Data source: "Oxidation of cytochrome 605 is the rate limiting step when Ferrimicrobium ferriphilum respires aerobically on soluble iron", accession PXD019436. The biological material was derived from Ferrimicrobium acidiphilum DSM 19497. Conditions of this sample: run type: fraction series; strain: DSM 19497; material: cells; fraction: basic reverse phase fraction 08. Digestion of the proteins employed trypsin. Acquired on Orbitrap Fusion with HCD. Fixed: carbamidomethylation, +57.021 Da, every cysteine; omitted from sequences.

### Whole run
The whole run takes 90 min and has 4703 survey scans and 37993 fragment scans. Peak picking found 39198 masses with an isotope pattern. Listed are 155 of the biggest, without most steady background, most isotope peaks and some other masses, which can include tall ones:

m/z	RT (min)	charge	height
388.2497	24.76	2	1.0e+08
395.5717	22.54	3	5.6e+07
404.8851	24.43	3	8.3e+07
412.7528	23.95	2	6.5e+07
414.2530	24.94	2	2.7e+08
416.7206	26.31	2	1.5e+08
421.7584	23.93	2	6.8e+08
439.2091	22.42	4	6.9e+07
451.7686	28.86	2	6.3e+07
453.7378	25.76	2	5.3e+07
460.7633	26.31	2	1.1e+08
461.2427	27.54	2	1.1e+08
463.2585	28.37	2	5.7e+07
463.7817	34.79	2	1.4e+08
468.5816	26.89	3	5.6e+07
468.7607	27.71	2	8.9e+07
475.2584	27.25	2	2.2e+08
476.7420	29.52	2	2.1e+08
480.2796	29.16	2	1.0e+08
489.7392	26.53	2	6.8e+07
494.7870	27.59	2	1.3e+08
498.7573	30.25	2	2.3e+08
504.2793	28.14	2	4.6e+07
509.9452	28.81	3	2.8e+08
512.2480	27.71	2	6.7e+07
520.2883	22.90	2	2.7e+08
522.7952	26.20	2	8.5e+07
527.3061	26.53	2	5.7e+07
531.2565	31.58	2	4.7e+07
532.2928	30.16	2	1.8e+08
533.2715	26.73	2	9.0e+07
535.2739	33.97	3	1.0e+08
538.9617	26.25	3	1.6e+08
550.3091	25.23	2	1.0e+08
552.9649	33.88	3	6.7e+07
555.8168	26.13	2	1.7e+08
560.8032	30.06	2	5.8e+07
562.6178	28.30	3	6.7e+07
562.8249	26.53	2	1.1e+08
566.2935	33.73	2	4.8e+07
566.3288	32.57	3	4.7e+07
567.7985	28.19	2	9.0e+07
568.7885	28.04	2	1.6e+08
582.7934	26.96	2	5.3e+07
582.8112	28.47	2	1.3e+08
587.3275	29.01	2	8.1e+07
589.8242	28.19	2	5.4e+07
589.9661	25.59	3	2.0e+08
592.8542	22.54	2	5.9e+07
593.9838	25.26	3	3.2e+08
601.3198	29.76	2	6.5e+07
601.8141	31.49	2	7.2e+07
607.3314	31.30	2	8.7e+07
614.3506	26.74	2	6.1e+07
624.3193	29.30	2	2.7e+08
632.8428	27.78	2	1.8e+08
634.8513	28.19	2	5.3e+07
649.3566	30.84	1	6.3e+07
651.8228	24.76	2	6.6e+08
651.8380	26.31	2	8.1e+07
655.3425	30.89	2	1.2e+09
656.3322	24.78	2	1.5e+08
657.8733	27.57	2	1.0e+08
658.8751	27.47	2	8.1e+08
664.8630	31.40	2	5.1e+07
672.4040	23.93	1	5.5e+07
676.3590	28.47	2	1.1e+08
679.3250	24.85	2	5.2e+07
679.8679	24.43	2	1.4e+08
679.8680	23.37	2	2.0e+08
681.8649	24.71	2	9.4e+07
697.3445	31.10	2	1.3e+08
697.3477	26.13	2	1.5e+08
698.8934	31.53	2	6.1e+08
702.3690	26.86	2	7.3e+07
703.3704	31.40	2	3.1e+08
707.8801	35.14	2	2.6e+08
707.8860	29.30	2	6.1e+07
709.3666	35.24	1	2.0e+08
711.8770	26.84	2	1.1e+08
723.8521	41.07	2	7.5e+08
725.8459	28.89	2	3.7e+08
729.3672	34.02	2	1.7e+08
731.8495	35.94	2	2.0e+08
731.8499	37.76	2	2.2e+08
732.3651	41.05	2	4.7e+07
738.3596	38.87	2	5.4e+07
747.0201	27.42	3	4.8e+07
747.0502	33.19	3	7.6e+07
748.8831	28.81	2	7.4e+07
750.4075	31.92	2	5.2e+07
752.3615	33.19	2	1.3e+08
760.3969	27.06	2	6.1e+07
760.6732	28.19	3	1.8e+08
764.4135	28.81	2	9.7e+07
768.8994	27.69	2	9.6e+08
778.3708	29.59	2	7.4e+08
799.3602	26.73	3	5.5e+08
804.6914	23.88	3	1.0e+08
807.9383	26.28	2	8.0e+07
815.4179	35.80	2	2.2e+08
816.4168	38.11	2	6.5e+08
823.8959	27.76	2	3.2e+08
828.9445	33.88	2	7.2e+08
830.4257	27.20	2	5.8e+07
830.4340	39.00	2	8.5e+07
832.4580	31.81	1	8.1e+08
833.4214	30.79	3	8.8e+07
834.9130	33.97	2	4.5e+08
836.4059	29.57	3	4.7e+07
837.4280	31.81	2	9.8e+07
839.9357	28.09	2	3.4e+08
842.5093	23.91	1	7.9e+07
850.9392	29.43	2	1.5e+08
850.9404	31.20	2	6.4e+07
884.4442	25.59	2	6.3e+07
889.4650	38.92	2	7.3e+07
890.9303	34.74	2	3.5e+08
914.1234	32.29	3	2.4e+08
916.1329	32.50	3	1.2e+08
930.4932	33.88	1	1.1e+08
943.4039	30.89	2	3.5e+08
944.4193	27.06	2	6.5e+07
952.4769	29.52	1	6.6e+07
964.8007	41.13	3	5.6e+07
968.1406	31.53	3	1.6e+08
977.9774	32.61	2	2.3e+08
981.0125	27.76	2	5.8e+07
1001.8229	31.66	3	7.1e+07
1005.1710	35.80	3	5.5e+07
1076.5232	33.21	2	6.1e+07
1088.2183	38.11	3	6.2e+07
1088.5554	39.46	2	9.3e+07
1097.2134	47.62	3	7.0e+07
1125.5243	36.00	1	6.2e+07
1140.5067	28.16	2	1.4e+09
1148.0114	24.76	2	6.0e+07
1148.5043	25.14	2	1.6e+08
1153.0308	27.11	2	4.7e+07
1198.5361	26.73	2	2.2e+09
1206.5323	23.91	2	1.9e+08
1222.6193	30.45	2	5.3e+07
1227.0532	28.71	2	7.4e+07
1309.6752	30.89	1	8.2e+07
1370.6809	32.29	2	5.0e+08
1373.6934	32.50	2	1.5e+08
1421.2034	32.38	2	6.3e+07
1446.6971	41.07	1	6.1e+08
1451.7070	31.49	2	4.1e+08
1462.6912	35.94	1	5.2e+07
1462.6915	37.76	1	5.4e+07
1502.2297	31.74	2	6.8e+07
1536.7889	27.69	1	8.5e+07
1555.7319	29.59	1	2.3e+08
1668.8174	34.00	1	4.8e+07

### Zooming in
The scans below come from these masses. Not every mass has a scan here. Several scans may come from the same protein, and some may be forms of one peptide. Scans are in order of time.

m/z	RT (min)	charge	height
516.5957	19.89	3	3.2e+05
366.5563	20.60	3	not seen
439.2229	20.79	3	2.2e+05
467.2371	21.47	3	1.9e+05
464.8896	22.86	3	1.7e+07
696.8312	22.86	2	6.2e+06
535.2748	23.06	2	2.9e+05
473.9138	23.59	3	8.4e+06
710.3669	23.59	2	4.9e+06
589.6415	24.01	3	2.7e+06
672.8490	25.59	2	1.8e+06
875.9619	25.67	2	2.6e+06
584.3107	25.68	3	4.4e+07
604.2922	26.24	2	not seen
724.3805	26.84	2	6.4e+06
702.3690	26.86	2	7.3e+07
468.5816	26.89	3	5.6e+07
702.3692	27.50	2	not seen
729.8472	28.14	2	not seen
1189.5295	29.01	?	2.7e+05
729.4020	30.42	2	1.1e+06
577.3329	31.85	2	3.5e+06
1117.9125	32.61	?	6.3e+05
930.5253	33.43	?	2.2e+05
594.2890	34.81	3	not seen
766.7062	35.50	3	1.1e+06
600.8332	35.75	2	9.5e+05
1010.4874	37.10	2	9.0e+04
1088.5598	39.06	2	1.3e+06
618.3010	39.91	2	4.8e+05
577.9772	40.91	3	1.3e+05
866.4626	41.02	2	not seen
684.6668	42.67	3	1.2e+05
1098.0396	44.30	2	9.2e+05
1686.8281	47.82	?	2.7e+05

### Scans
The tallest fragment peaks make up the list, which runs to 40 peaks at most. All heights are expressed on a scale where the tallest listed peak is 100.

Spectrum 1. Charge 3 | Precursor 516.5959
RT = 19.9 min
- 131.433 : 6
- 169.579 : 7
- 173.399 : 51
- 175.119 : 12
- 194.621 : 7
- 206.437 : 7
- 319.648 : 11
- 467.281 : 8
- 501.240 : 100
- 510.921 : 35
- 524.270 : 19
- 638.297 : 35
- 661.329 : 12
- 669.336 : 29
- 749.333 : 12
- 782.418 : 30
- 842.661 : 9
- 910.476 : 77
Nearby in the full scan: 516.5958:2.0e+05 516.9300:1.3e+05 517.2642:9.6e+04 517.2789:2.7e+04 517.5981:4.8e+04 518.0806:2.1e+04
Call: RYVSYLQHPNDR
Probability: 0.90
Close rivals: -
Annotated peaks:
175.12: y(1)
501.24: y(4)
638.30: y(5)
319.65: y(5)++
669.34: b(5)
782.42: b(6)
910.48: b(7)
524.27: b(8)++
749.33: y(6)-NH3
510.92: parent-NH3+++

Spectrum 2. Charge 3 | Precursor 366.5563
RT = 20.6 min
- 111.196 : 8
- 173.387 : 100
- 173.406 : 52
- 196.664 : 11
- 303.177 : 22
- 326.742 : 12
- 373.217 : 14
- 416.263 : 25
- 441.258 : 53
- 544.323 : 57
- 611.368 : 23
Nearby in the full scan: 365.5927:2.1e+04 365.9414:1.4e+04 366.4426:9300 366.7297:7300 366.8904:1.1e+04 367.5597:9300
Call: RVQGLGAIQR
Probability: 0.99
Close rivals: -
Annotated peaks:
303.18: y(2)
416.26: y(3)
544.32: y(5)
441.26: b(4)
611.37: b(6)

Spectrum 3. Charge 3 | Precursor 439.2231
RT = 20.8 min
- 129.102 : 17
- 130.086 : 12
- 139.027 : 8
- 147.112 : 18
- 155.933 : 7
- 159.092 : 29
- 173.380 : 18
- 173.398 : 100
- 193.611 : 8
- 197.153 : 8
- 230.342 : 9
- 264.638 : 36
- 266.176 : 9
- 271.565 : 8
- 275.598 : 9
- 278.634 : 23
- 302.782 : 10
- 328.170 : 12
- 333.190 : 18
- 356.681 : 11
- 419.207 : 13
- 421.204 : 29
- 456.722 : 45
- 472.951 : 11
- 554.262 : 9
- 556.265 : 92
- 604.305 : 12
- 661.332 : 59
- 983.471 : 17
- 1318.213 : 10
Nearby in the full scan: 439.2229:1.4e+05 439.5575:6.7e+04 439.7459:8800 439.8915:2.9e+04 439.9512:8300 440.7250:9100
Call: FRDHVGEAAWK
Probability: 0.99
Close rivals: -
Annotated peaks:
147.11: y(1)
333.19: y(2)
604.31: y(5)
661.33: y(6)
419.21: b(3)
556.27: b(4)
278.63: b(4)++
328.17: b(5)++
356.68: b(6)++
421.20: b(7)++
456.72: b(8)++
983.47: b(9)
129.10: y(1)-H2O
130.09: y(1)-NH3
159.09: imm(W)

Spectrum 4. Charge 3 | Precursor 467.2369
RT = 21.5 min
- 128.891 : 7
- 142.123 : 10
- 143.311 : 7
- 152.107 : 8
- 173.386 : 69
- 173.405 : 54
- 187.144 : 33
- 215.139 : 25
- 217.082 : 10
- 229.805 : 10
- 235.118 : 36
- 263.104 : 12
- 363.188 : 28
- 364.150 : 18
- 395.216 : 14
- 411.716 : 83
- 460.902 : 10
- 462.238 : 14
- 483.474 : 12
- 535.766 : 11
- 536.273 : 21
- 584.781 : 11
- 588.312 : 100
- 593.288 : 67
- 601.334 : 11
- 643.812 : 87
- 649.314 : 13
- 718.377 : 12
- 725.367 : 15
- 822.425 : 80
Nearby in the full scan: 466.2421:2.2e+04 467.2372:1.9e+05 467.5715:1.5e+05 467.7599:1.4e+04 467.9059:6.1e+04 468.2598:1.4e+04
Call: LTDFTPHPTNTR
Probability: 0.99
Close rivals: -
Annotated peaks:
588.31: y(5)
725.37: y(6)
363.19: y(6)++
822.43: y(7)
411.72: y(7)++
462.24: y(8)++
535.77: y(9)++
593.29: y(10)++
643.81: y(11)++
215.14: b(2)
584.78: y(10)-NH3++
187.14: a(2)
217.08: internal TD
235.12: internal PH
263.10: internal DF
364.15: internal TDF

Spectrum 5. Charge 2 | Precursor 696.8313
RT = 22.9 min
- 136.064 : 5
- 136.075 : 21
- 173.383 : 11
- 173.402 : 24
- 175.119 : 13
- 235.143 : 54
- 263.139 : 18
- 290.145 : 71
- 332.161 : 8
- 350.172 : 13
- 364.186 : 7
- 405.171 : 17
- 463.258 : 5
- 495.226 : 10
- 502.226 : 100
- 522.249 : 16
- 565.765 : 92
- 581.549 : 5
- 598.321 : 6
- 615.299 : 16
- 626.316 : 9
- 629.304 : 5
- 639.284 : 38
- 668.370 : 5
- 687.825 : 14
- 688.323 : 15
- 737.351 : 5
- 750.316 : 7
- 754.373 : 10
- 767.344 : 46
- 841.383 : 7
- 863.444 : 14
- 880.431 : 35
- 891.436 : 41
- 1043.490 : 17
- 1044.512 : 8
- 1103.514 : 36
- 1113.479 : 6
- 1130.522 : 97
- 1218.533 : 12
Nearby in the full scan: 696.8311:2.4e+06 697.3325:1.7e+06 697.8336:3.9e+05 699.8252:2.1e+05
Call: YVSYLQHPN(deam)DR
Probability: 0.99
Close rivals: -
Annotated peaks:
175.12: y(1)
290.15: y(2)
405.17: y(3)
502.23: y(4)
639.28: y(5)
767.34: y(6)
880.43: y(7)
1043.49: y(8)
522.25: y(8)++
1130.52: y(9)
565.77: y(9)++
615.30: y(10)++
263.14: b(2)
350.17: b(3)
626.32: b(5)
754.37: b(6)
891.44: b(7)
1103.51: b(9)
1218.53: b(10)
750.32: y(6)-NH3
332.16: b(3)-H2O
495.23: b(4)-H2O
737.35: b(6)-NH3
235.14: a(2)
598.32: a(5)
863.44: a(7)
687.83: parent-H2O++
688.32: parent-NH3++
364.19: internal SYL
463.26: internal VSYL
136.08: imm(Y)

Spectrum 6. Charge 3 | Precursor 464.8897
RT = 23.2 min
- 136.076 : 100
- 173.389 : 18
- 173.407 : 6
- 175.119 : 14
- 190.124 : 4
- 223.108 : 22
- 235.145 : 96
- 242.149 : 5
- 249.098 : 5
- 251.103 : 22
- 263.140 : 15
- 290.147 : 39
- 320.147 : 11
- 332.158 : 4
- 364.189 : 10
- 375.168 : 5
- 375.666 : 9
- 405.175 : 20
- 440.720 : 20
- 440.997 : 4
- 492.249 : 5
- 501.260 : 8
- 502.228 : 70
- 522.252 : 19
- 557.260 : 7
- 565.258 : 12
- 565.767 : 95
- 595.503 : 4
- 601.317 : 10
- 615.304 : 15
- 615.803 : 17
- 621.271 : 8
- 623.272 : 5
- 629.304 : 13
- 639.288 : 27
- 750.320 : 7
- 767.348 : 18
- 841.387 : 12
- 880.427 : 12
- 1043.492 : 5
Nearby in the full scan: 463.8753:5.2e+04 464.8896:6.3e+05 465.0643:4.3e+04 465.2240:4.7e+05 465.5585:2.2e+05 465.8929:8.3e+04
The same neutral mass as scan 5, at another charge and at about the same time. Recurring here: scan 5's y(4), y(5), y(6), y(7), y(8), y(8)++, y(9)++ and y(10)++.
Call: YVSYLQHPN(deam)DR
Probability: 0.99
Close rivals: -
Annotated peaks:
175.12: y(1)
290.15: y(2)
405.18: y(3)
502.23: y(4)
639.29: y(5)
320.15: y(5)++
767.35: y(6)
880.43: y(7)
440.72: y(7)++
1043.49: y(8)
522.25: y(8)++
565.77: y(9)++
615.30: y(10)++
263.14: b(2)
621.27: y(5)-H2O
750.32: y(6)-NH3
375.17: y(6)-H2O++
375.67: y(6)-NH3++
557.26: y(9)-NH3++
332.16: b(3)-H2O
235.15: a(2)
223.11: internal SY-CO
242.15: internal LQ
251.10: internal SY
364.19: internal SYL
492.25: internal SYLQ
136.08: imm(Y)
615.80: y(10)++ M+1

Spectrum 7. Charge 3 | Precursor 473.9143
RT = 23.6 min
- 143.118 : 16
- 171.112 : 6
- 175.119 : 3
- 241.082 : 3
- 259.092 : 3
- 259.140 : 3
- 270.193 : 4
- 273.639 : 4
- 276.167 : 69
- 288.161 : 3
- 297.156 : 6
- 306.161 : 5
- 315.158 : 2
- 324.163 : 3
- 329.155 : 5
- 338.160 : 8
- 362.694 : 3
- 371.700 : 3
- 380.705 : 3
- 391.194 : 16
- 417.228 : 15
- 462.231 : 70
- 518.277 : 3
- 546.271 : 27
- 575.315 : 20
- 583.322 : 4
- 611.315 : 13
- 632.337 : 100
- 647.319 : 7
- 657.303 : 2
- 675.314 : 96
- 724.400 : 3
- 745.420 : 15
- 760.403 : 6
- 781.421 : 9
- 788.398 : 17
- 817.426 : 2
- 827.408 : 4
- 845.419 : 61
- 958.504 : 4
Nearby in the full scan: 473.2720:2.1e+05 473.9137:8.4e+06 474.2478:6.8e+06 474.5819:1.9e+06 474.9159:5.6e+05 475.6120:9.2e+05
Call: RIM(ox)EEIGIADTR
Probability: 0.99
Close rivals: -
Annotated peaks:
175.12: y(1)
276.17: y(2)
391.19: y(3)
462.23: y(4)
575.32: y(5)
288.16: y(5)++
632.34: y(6)
745.42: y(7)
270.19: b(2)
417.23: b(3)
546.27: b(4)
273.64: b(4)++
675.31: b(5)
338.16: b(5)++
788.40: b(6)
845.42: b(7)
958.50: b(8)
259.14: y(2)-NH3
611.32: b(5)-CH4SO
657.30: b(5)-H2O
329.16: b(5)-H2O++
724.40: b(6)-CH4SO
781.42: b(7)-CH4SO
827.41: b(7)-H2O
518.28: a(4)
647.32: a(5)
760.40: a(6)
817.43: a(7)
143.12: internal IG-CO
171.11: internal IG
241.08: internal EE-H2O
259.09: internal EE

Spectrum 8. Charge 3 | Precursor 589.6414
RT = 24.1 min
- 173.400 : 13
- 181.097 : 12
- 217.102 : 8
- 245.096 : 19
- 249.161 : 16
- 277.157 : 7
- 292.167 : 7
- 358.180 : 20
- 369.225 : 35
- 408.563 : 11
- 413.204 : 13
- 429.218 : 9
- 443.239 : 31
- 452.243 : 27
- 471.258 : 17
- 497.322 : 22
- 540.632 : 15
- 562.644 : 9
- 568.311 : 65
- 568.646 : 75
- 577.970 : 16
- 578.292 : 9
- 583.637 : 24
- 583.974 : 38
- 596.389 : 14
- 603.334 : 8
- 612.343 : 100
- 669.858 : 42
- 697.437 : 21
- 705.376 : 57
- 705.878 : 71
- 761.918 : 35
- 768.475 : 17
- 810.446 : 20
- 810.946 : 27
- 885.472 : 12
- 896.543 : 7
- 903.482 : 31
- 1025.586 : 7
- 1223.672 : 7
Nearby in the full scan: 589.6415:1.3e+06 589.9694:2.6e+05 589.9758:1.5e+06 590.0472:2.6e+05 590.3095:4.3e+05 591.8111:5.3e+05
Call: M(ox)PLADPTEQATVKPPR
Probability: 0.99
Close rivals: -
Annotated peaks:
369.23: y(3)
497.32: y(4)
249.16: y(4)++
596.39: y(5)
697.44: y(6)
768.48: y(7)
896.54: y(8)
1025.59: y(9)
1223.67: y(11)
612.34: y(11)++
669.86: y(12)++
705.38: y(13)++
761.92: y(14)++
810.45: y(15)++
540.63: y(15)+++
245.10: b(2)
358.18: b(3)
429.22: b(4)
603.33: y(11)-H2O++
181.10: b(2)-CH4SO
217.10: a(2)
568.31: parent-CH4SO+++
583.64: parent-H2O+++
583.97: parent-NH3+++
568.65: parent-CH4SO+++ M+1
705.88: y(13)++ M+1
810.95: y(15)++ M+1

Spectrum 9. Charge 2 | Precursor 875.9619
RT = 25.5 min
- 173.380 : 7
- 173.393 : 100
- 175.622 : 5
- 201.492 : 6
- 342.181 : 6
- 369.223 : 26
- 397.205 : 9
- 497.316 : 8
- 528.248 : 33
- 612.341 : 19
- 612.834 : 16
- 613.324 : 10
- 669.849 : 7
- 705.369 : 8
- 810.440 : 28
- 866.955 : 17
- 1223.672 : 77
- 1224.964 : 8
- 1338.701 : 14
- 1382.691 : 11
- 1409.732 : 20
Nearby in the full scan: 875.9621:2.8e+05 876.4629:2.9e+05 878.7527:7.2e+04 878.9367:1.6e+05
Compared with scan 8, this peptide measures about 15.99 Da lighter. Recurring here: that scan's y(3), y(4), y(11), y(11)++, y(12)++, y(13)++ and y(15)++. Shifted by that mass: scan 8's b(3) to 342.18.
Call: MPLADPTEQATVKPPR
Probability: 0.90
Close rivals: -
Annotated peaks:
369.22: y(3)
497.32: y(4)
1223.67: y(11)
612.34: y(11)++
1338.70: y(12)
669.85: y(12)++
1409.73: y(13)
705.37: y(13)++
810.44: y(15)++
342.18: b(3)
528.25: b(5)
1382.69: b(13)
866.96: parent-H2O++
397.21: internal PLAD

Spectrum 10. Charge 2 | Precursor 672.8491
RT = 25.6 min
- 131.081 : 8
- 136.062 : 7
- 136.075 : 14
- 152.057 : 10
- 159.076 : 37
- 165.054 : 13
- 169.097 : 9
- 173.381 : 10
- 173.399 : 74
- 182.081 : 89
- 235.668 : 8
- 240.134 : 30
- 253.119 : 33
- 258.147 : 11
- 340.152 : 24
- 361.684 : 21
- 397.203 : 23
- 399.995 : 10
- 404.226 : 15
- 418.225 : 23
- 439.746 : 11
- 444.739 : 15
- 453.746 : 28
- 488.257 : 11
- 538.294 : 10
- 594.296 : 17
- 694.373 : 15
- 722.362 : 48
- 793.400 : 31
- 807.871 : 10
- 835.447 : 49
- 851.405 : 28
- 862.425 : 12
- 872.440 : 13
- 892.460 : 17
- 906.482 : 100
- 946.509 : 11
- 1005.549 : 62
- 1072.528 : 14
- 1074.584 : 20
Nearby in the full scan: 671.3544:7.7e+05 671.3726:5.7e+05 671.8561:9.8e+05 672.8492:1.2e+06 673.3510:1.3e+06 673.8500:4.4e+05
Call: LSHQQQLAVSAY
Probability: 0.99
Close rivals: -
Annotated peaks:
182.08: y(1)
253.12: y(2)
340.15: y(3)
594.30: b(5)
722.36: b(6)
361.68: b(6)++
835.45: b(7)
418.23: b(7)++
906.48: b(8)
453.75: b(8)++
1005.55: b(9)
862.43: y(8)-NH3
444.74: b(8)-H2O++
1074.58: b(10)-H2O
131.08: internal SA-CO
159.08: internal SA
240.13: internal AVS-H2O
258.15: internal AVS
136.08: imm(Y)

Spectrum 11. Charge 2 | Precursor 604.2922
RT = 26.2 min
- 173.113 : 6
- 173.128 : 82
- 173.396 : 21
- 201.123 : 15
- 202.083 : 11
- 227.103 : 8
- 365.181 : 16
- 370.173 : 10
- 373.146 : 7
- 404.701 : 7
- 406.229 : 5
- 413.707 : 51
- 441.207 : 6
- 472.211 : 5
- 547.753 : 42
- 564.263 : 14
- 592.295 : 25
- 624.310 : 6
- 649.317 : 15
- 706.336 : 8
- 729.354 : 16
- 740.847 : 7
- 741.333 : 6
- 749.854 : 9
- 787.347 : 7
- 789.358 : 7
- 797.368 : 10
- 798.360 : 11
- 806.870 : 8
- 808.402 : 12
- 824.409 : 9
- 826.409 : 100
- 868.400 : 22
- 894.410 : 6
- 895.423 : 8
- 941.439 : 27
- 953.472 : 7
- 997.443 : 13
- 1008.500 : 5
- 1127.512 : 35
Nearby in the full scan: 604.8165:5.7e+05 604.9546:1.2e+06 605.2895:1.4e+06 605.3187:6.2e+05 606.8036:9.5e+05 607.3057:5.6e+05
Call: LPEAGGFGGGMSK
Probability: 0.99
Close rivals: -
Annotated peaks:
365.18: y(3)
797.37: y(9)
868.40: y(10)
997.44: y(11)
547.75: y(12)++
729.35: b(8)

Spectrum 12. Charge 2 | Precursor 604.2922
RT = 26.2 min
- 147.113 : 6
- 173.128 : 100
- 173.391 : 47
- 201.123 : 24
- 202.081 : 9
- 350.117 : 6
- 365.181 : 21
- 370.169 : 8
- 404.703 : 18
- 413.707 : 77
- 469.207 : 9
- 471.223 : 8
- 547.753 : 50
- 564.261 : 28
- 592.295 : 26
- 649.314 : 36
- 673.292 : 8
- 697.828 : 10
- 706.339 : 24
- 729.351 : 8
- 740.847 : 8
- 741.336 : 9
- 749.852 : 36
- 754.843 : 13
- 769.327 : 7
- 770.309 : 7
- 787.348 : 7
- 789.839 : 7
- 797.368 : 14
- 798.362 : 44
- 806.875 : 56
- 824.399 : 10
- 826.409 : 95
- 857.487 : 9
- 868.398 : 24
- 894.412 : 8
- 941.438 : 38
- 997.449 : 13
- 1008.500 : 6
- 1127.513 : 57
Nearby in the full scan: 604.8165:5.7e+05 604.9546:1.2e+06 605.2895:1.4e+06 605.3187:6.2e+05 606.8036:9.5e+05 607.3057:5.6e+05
The same precursor as scan 11 and at about the same time. Recurring here: scan 11's b(8), y(3), y(9), y(10), y(11) and y(12)++.
Call: LPEAGGFGGGMSK
Probability: 0.90
Close rivals: -
Annotated peaks:
147.11: y(1)
365.18: y(3)
797.37: y(9)
868.40: y(10)
997.45: y(11)
547.75: y(12)++
729.35: b(8)

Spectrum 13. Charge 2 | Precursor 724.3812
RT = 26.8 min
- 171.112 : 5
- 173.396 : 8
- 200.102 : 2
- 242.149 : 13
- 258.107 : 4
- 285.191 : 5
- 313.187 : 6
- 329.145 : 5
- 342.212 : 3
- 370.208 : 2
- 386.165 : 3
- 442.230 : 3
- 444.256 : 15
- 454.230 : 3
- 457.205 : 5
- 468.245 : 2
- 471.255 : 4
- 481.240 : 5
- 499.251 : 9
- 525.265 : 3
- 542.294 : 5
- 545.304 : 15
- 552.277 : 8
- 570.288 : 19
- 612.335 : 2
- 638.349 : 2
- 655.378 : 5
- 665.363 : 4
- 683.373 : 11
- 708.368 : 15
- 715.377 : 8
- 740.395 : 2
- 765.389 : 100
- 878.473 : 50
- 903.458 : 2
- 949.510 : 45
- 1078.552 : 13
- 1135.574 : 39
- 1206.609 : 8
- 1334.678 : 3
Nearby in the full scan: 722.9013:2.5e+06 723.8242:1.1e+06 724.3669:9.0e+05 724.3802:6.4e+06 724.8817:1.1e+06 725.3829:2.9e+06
Call: LGAAGEAIGYTPTAR
Probability: 0.99
Close rivals: -
Annotated peaks:
444.26: y(4)
545.30: y(5)
708.37: y(6)
765.39: y(7)
878.47: y(8)
949.51: y(9)
1078.55: y(10)
1135.57: y(11)
1206.61: y(12)
1334.68: y(14)
171.11: b(2)
242.15: b(3)
313.19: b(4)
370.21: b(5)
499.25: b(6)
570.29: b(7)
683.37: b(8)
740.40: b(9)
903.46: b(10)
481.24: b(6)-H2O
552.28: b(7)-H2O
665.36: b(8)-H2O
285.19: a(4)
342.21: a(5)
471.26: a(6)
542.29: a(7)
655.38: a(8)
715.38: parent-H2O++
200.10: internal GAA
258.11: internal AGE
329.15: internal AAGE

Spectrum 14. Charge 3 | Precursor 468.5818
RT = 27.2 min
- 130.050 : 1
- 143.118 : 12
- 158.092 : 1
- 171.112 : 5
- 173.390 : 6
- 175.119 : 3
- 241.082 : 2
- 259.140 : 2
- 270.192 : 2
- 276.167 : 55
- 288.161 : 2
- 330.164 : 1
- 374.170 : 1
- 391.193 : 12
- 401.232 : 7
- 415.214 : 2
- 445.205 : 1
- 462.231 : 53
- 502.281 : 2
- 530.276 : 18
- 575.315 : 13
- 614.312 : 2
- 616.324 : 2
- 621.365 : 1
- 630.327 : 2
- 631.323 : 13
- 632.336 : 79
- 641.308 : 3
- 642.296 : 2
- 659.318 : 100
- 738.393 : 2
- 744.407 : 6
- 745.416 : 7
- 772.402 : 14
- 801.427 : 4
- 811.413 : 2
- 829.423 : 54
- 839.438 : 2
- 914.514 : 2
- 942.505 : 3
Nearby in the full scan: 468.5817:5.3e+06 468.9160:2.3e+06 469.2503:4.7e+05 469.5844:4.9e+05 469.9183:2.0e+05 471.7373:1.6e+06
Against scan 7, the neutral mass is about 16.00 Da lighter. The peaks in common include scan 7's y(1), y(2), y(3), y(4), y(5), y(5)++, y(6) and y(7). Moved by the same mass, divided by the ion's charge: that scan's b(3) to 401.23, b(4) to 530.28, b(5) to 659.32, b(5)++ to 330.16, b(6) to 772.40.
Call: RIMEEIGIADTR
Probability: 0.99
Close rivals: -
Annotated peaks:
175.12: y(1)
276.17: y(2)
391.19: y(3)
462.23: y(4)
575.32: y(5)
288.16: y(5)++
632.34: y(6)
745.42: y(7)
270.19: b(2)
401.23: b(3)
530.28: b(4)
659.32: b(5)
330.16: b(5)++
772.40: b(6)
829.42: b(7)
415.21: b(7)++
942.51: b(8)
158.09: y(1)-NH3
259.14: y(2)-NH3
374.17: y(3)-NH3
445.21: y(4)-NH3
641.31: b(5)-H2O
642.30: b(5)-NH3
811.41: b(7)-H2O
502.28: a(4)
631.32: a(5)
744.41: a(6)
801.43: a(7)
914.51: a(8)
143.12: internal IG-CO
171.11: internal IG

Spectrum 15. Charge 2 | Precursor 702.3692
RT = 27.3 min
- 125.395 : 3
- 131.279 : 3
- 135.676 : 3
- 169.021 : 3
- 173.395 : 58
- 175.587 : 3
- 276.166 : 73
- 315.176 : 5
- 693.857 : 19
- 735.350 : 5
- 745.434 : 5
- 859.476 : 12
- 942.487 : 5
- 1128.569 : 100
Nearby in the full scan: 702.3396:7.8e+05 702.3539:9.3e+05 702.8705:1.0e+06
Call: RIMEEIGIADTR
Probability: 0.60
Close rivals: another sequence or form, 0.40
Annotated peaks:
276.17: y(2)
745.43: y(7)
1128.57: b(10)
693.86: parent-NH3++

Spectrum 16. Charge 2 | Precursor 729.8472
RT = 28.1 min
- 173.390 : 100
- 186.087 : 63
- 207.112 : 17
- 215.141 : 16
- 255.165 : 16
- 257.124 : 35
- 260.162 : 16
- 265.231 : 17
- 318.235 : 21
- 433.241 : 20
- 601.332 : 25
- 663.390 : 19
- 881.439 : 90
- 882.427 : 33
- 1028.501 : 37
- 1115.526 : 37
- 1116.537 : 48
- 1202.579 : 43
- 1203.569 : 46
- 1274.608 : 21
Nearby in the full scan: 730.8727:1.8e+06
Call: ANASSFGYN(deam)LAQSK
Probability: 0.80
Close rivals: another sequence or form, 0.20
Annotated peaks:
433.24: y(4)
881.44: y(8)
1028.50: y(9)
1115.53: y(10)
1202.58: y(11)
186.09: b(2)
257.12: b(3)
1116.54: y(10) M+1

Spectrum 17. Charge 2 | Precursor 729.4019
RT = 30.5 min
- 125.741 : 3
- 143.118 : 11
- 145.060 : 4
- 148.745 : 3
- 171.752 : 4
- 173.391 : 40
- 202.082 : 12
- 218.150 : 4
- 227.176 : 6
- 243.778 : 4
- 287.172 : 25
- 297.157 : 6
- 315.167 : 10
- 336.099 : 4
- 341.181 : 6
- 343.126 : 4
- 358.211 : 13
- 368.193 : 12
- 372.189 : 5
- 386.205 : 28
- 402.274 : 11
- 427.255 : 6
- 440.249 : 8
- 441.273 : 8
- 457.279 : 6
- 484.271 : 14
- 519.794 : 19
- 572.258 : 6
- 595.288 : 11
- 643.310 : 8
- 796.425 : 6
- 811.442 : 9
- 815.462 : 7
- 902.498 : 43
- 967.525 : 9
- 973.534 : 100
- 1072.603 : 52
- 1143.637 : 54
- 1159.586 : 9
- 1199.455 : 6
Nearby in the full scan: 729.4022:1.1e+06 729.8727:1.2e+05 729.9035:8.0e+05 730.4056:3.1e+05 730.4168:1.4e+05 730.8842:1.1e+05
Call: SGGIAVASNDAIALAK
Probability: 0.99
Close rivals: -
Annotated peaks:
218.15: y(2)
402.27: y(4)
815.46: y(8)
902.50: y(9)
973.53: y(10)
1072.60: y(11)
1143.64: y(12)
145.06: b(2)
202.08: b(3)
315.17: b(4)
386.21: b(5)
297.16: b(4)-H2O
368.19: b(5)-H2O
287.17: a(4)
358.21: a(5)
372.19: internal VASN

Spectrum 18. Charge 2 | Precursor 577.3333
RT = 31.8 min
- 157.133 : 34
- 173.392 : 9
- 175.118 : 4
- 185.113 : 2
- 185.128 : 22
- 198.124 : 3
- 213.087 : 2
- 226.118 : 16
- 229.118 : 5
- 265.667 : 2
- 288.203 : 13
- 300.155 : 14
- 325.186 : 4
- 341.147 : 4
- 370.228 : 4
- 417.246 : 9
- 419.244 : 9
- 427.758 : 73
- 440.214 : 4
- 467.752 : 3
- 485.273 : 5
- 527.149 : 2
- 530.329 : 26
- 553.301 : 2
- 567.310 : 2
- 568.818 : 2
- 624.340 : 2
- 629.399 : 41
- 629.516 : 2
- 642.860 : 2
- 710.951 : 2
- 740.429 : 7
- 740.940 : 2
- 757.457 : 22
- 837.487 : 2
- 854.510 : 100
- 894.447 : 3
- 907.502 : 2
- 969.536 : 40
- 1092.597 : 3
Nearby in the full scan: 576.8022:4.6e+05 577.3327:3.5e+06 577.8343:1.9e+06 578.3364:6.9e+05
Call: ALDPQVIELR
Probability: 0.99
Close rivals: -
Annotated peaks:
175.12: y(1)
288.20: y(2)
417.25: y(3)
530.33: y(4)
629.40: y(5)
757.46: y(6)
854.51: y(7)
427.76: y(7)++
969.54: y(8)
485.27: y(8)++
185.13: b(2)
300.16: b(3)
624.34: b(6)
740.43: y(6)-NH3
370.23: y(6)-H2O++
837.49: y(7)-NH3
419.24: y(7)-NH3++
157.13: a(2)
568.82: parent-NH3++
198.12: internal PQ-CO
213.09: internal DP
226.12: internal PQ
229.12: internal LD
325.19: internal PQV
341.15: internal DPQ
440.21: internal DPQV
567.31: internal PQVIE

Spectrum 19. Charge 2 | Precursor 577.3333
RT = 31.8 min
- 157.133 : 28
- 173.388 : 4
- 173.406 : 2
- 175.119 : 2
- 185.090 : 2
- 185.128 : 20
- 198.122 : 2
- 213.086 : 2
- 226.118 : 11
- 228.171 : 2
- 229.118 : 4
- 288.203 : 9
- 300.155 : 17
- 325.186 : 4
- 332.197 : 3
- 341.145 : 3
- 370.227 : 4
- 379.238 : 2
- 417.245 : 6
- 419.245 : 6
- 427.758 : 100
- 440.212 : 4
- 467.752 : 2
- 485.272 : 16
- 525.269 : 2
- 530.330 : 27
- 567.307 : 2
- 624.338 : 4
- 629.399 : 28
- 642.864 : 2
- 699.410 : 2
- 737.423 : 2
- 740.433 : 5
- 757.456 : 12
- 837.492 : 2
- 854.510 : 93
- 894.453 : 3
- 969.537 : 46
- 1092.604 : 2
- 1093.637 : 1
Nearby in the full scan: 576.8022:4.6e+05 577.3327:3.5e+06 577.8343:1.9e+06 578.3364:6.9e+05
The same precursor as scan 18 and at about the same time. Recurring here: scan 18's y(3), y(4), y(5), y(6), y(7), y(7)++, y(8) and y(8)++.
Call: ALDPQVIELR
Probability: 0.99
Close rivals: -
Annotated peaks:
175.12: y(1)
288.20: y(2)
417.25: y(3)
530.33: y(4)
629.40: y(5)
757.46: y(6)
854.51: y(7)
427.76: y(7)++
969.54: y(8)
485.27: y(8)++
185.13: b(2)
300.16: b(3)
525.27: b(5)
624.34: b(6)
737.42: b(7)
740.43: y(6)-NH3
370.23: y(6)-H2O++
837.49: y(7)-NH3
419.25: y(7)-NH3++
157.13: a(2)
198.12: internal PQ-CO
213.09: internal DP
226.12: internal PQ
229.12: internal LD
325.19: internal PQV
341.15: internal DPQ
440.21: internal DPQV

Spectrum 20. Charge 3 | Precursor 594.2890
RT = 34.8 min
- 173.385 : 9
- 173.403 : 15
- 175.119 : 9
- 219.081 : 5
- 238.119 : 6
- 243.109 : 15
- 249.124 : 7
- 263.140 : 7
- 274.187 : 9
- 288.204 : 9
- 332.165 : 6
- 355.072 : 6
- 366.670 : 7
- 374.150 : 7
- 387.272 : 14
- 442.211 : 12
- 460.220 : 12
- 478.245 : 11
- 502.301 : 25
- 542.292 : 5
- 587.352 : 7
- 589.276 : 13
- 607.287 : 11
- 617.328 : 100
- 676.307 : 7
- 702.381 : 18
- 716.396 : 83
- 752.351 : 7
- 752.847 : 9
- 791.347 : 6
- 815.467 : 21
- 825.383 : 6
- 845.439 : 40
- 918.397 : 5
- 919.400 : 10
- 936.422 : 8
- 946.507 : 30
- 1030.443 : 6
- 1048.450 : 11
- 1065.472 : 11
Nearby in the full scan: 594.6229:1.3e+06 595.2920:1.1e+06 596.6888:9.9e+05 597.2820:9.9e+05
Call: FGPGTFSNQEVDDIVR
Probability: 0.99
Close rivals: -
Annotated peaks:
175.12: y(1)
274.19: y(2)
387.27: y(3)
502.30: y(4)
617.33: y(5)
716.40: y(6)
845.44: y(7)
460.22: b(5)
607.29: b(6)
936.42: b(9)
1065.47: b(10)
478.25: y(8)-H2O++
442.21: b(5)-H2O
589.28: b(6)-H2O
676.31: b(7)-H2O
791.35: b(8)-NH3
919.40: b(9)-NH3
1048.45: b(10)-NH3
249.12: internal TF
Further peaks fit a co-eluting peptide: NQMLDLADLR, charge 2, m/z 594.81; its peaks: b(2) 243.11, y(2) 288.20, b(3) 374.15, y(5) 587.35, y(6) 702.38, y(7) 815.47, y(8) 946.51

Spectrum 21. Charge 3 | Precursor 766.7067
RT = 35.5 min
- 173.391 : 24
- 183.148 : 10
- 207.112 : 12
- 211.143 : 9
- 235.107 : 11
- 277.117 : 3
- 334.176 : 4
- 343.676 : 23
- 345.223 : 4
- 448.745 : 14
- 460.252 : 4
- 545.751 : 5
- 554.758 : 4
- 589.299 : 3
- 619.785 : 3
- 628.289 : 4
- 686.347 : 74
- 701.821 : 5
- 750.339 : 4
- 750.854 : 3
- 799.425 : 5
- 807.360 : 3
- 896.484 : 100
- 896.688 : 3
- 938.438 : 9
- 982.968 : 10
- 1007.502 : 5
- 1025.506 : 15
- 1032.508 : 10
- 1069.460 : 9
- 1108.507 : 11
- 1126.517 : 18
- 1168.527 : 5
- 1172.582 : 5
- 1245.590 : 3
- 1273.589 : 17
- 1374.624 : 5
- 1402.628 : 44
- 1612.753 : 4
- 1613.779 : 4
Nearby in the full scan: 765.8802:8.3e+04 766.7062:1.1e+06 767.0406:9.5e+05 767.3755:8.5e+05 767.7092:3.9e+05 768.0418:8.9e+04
Call: SFVFDRGESTFEPLPEDAVR
Probability: 0.99
Close rivals: -
Annotated peaks:
345.22: y(3)
460.25: y(4)
589.30: y(5)
686.35: y(6)
343.68: y(6)++
799.43: y(7)
896.48: y(8)
448.75: y(8)++
1025.51: y(9)
1172.58: y(10)
982.97: y(17)++
1032.51: y(18)++
235.11: b(2)
334.18: b(3)
938.44: b(8)
1126.52: b(10)
1273.59: b(11)
1402.63: b(12)
701.82: b(12)++
750.34: b(13)++
1612.75: b(14)
1007.50: y(9)-H2O
1108.51: b(10)-H2O
554.76: b(10)-H2O++
628.29: b(11)-H2O++
207.11: a(2)
1245.59: a(11)
1374.62: a(12)
183.15: internal PL-CO
211.14: internal PL
277.12: internal FE

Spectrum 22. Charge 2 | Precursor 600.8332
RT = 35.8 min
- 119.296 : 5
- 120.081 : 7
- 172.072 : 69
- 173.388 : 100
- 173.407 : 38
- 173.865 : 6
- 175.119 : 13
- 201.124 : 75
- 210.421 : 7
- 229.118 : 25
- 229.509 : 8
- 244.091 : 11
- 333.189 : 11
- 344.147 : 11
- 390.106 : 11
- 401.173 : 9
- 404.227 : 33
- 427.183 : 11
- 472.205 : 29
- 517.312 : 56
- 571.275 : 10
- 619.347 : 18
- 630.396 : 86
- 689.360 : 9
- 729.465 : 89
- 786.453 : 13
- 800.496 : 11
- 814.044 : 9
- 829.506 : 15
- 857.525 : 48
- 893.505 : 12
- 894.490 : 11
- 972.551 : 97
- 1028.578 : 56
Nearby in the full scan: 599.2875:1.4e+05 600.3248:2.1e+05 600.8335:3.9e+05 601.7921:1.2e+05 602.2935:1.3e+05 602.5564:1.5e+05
Call: DLDGAVLLAASR
Probability: 0.99
Close rivals: -
Annotated peaks:
175.12: y(1)
333.19: y(3)
404.23: y(4)
517.31: y(5)
630.40: y(6)
729.47: y(7)
800.50: y(8)
857.53: y(9)
972.55: y(10)
229.12: b(2)
344.15: b(3)
401.17: b(4)
472.21: b(5)
571.28: b(6)
201.12: a(2)
244.09: internal DGA

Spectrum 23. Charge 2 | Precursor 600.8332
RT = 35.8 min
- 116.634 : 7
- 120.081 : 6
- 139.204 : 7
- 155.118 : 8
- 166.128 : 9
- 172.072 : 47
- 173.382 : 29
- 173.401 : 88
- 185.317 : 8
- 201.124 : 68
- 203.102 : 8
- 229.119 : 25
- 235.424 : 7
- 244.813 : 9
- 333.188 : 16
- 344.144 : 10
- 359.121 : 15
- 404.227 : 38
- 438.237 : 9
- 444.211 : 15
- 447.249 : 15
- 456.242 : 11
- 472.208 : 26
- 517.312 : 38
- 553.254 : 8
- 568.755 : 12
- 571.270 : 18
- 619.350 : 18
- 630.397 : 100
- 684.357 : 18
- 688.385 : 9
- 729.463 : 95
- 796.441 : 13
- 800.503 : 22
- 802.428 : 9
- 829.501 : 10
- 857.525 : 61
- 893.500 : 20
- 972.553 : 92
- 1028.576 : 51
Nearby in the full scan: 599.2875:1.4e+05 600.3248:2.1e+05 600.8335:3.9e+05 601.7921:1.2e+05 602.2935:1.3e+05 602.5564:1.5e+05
The same precursor as scan 22 and at about the same time. Shared peaks include that scan's y(3), y(4), y(5), y(6), y(7), y(8), y(9) and y(10).
Call: DLDGAVLLAASR
Probability: 0.99
Close rivals: -
Annotated peaks:
333.19: y(3)
404.23: y(4)
517.31: y(5)
630.40: y(6)
729.46: y(7)
800.50: y(8)
857.53: y(9)
972.55: y(10)
229.12: b(2)
344.14: b(3)
472.21: b(5)
571.27: b(6)
684.36: b(7)
201.12: a(2)
444.21: a(5)

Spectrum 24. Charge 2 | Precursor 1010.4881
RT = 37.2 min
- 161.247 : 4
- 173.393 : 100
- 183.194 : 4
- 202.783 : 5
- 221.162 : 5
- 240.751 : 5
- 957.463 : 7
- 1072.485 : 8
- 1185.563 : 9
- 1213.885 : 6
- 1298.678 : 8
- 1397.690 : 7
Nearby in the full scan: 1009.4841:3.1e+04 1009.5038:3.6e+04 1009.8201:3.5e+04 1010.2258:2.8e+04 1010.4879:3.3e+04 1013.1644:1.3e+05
Call: FCSDLVIIN(deam)GPDSSPELR
Probability: 0.60
Close rivals: another sequence or form, 0.40
Annotated peaks:
957.46: y(9)
1072.49: y(10)
1185.56: y(11)
1298.68: y(12)

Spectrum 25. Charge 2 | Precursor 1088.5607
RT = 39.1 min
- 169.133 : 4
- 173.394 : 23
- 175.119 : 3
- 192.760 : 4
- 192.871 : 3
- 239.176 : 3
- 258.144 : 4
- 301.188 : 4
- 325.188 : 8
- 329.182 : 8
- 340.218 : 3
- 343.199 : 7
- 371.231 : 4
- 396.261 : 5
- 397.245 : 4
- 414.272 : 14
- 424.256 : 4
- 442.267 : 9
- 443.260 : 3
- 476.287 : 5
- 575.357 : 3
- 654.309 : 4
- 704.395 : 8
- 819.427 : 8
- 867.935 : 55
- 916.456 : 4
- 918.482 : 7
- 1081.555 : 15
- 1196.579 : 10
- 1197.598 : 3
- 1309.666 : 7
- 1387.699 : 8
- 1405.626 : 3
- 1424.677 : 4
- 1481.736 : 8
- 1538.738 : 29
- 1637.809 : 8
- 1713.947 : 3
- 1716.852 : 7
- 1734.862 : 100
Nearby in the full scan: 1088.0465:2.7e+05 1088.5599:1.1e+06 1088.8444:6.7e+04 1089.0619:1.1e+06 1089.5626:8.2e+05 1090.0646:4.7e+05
Call: LATGVPVGGDLDYVDEVTLSR
Probability: 0.99
Close rivals: -
Annotated peaks:
175.12: y(1)
476.29: y(4)
575.36: y(5)
704.40: y(6)
819.43: y(7)
918.48: y(8)
1081.56: y(9)
1196.58: y(10)
1309.67: y(11)
1424.68: y(12)
1538.74: y(14)
1637.81: y(15)
1734.86: y(16)
867.94: y(16)++
343.20: b(4)
442.27: b(5)
1716.85: y(16)-H2O
325.19: b(4)-H2O
424.26: b(5)-H2O
414.27: a(5)
258.14: internal TGV
329.18: internal ATGV

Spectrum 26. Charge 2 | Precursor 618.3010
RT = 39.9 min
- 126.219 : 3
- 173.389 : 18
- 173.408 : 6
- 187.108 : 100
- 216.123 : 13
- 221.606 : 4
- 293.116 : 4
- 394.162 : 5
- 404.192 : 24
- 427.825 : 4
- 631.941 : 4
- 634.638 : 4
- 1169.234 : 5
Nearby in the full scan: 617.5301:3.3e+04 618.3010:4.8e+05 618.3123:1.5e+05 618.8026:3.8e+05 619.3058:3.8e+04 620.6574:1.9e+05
Call: YETWLEAGVPA
Probability: 0.75
Close rivals: another sequence or form, 0.25
Annotated peaks:
187.11: y(2)
293.12: b(2)
394.16: b(3)

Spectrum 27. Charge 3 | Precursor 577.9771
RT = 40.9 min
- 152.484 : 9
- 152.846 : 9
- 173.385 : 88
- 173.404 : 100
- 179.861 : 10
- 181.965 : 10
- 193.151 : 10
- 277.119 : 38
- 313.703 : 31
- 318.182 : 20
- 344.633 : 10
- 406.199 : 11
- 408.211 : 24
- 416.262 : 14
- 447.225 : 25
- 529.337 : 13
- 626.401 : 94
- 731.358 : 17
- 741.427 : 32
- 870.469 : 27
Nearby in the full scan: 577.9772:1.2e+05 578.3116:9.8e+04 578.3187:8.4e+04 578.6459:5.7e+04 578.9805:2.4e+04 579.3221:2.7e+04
Call: LYELETLEDPLLQR
Probability: 0.90
Close rivals: -
Annotated peaks:
416.26: y(3)
626.40: y(5)
313.70: y(5)++
741.43: y(6)
870.47: y(7)
406.20: b(3)
731.36: b(6)-H2O

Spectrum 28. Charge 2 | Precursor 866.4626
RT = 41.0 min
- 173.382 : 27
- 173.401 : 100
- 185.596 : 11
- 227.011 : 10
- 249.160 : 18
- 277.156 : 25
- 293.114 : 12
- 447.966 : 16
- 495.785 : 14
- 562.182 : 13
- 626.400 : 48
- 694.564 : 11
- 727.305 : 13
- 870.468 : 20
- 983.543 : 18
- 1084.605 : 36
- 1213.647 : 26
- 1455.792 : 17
Call: LYELETLEDPLLQR
Probability: 0.90
Close rivals: -
Annotated peaks:
626.40: y(5)
870.47: y(7)
1084.61: y(9)
1213.65: y(10)
277.16: b(2)
249.16: a(2)
293.11: internal YE

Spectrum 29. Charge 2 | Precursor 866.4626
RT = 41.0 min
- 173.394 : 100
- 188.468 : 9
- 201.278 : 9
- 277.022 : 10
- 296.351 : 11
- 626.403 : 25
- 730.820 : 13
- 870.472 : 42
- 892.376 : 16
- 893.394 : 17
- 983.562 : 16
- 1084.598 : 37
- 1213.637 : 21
The same precursor as scan 28 and at about the same time. Shared peaks include that scan's y(5), y(7), y(9) and y(10).
Call: LYELETLEDPLLQR
Probability: 0.90
Close rivals: -
Annotated peaks:
626.40: y(5)
870.47: y(7)
983.56: y(8)
1084.60: y(9)
1213.64: y(10)

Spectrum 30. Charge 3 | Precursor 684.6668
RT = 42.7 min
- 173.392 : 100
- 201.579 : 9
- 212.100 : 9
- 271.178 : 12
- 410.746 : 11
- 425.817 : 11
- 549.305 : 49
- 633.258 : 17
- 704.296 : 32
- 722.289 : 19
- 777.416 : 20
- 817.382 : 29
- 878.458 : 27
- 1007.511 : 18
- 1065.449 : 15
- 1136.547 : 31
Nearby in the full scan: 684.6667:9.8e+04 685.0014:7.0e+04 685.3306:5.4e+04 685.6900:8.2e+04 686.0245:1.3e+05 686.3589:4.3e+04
Call: ADM(ox)DALALVEETDLPFASK
Probability: 0.90
Close rivals: -
Annotated peaks:
549.31: y(5)
777.42: y(7)
878.46: y(8)
1007.51: y(9)
1136.55: y(10)
633.26: b(6)
704.30: b(7)
817.38: b(8)

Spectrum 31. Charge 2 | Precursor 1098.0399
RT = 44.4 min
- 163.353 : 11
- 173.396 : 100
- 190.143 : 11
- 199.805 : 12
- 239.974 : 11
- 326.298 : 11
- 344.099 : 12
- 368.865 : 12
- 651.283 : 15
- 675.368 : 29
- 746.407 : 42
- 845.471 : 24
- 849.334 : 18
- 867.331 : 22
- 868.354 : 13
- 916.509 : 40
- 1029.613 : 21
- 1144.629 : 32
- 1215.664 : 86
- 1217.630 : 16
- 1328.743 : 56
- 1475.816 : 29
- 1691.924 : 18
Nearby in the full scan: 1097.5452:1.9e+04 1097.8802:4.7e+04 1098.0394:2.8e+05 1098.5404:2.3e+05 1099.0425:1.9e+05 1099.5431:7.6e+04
Call: SGETEDTFIADLAVATGAGQ(deam)IK
Probability: 0.80
Close rivals: another sequence or form, 0.20
Annotated peaks:
675.37: y(7)
746.41: y(8)
845.47: y(9)
916.51: y(10)
1029.61: y(11)
1144.63: y(12)
1215.66: y(13)
1328.74: y(14)
1475.82: y(15)
867.33: b(8)
849.33: b(8)-H2O

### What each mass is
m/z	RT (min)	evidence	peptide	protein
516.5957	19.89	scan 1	RYVSYLQHPNDR	qcrC
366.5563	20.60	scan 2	RVQGLGAIQR	Integration host factor-like helix-two turn-helix domain-containing protein (A0A0D8FVS0)
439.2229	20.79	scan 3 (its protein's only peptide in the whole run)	FRDHVGEAAWK	dnaA1 (rests on one peptide)
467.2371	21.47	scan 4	LTDFTPHPTNTR	glnII
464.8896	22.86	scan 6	YVSYLQHPN(deam)DR	qcrC
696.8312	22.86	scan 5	YVSYLQHPN(deam)DR	qcrC
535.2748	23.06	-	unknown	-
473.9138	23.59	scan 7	RIM(ox)EEIGIADTR	Integration host factor-like helix-two turn-helix domain-containing protein (A0A0D8FVS0)
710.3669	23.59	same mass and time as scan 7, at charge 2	RIM(ox)EEIGIADTR	Integration host factor-like helix-two turn-helix domain-containing protein (A0A0D8FVS0)
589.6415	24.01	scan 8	M(ox)PLADPTEQATVKPPR	qcrC
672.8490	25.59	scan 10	LSHQQQLAVSAY	qcrC
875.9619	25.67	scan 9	MPLADPTEQATVKPPR	qcrC
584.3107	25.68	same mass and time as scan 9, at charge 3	MPLADPTEQATVKPPR	qcrC
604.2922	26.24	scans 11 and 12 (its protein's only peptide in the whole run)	LPEAGGFGGGMSK	Glycosyl-4,4'-diaponeurosporenoate acyltransferase (A0A0D8FUH4) (rests on one peptide)
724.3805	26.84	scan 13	LGAAGEAIGYTPTAR	hyaD1
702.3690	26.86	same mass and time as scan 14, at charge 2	RIMEEIGIADTR	Integration host factor-like helix-two turn-helix domain-containing protein (A0A0D8FVS0)
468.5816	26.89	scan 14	RIMEEIGIADTR	Integration host factor-like helix-two turn-helix domain-containing protein (A0A0D8FVS0)
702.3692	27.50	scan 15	RIMEEIGIADTR (uncertain)	Integration host factor-like helix-two turn-helix domain-containing protein (A0A0D8FVS0), if the peptide is right
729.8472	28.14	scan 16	ANASSFGYN(deam)LAQSK (uncertain)	mrdB, if the peptide is right
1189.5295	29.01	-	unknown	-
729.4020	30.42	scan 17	SGGIAVASNDAIALAK	hyaD1
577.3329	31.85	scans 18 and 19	ALDPQVIELR	yxeP
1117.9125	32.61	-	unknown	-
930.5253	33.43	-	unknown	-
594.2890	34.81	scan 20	FGPGTFSNQEVDDIVR	qcrC
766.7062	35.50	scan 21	SFVFDRGESTFEPLPEDAVR	AFG1-like ATPase (A0A0D8FYH3)
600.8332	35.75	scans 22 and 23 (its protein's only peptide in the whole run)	DLDGAVLLAASR	liaS (rests on one peptide)
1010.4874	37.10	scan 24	FCSDLVIIN(deam)GPDSSPELR (uncertain)	hyaD1, if the peptide is right
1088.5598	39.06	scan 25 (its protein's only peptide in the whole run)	LATGVPVGGDLDYVDEVTLSR	recR (rests on one peptide)
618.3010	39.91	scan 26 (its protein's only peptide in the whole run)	YETWLEAGVPA (uncertain)	Uncharacterized protein (A0A0D8FVX7), if the peptide is right (rests on one peptide)
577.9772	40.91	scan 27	LYELETLEDPLLQR	AFG1-like ATPase (A0A0D8FYH3)
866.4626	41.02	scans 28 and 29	LYELETLEDPLLQR	AFG1-like ATPase (A0A0D8FYH3)
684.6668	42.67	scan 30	ADM(ox)DALALVEETDLPFASK	yxeP
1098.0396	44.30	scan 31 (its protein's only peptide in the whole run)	SGETEDTFIADLAVATGAGQ(deam)IK (uncertain)	eno, if the peptide is right (rests on one peptide)
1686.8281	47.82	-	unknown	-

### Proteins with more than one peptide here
- Scans 1, 5, 6, 8, 9, 10 and 20: 5 peptides of Menaquinol-cytochrome c reductase cytochrome c subunit (qcrC, A0A0D8FWD7). These scans cover residues 122-149 and 225-251 of its 288 residues.
- Scans 2, 7 and 14: 2 peptides of Integration host factor-like helix-two turn-helix domain-containing protein (FEAC_19520, A0A0D8FVS0). These scans cover residues 75-96 of its 106 residues. Scan 15 may belong here too.
- Scans 13 and 17: 2 peptides of Hyaluronan synthase (hyaD1, A0A0D8FVD0). These scans cover residues 192-207 and 578-592 of its 791 residues. Scan 24 may belong here too.
- Scans 18, 19 and 30: 2 peptides of Putative hydrolase YxeP (yxeP, A0A0D8FXT0). These scans cover residues 15-24 and 81-99 of its 394 residues.
- Scans 21, 27, 28 and 29: 2 peptides of AFG1-like ATPase (FEAC_00760, A0A0D8FYH3). These scans cover residues 233-252 and 342-355 of its 364 residues.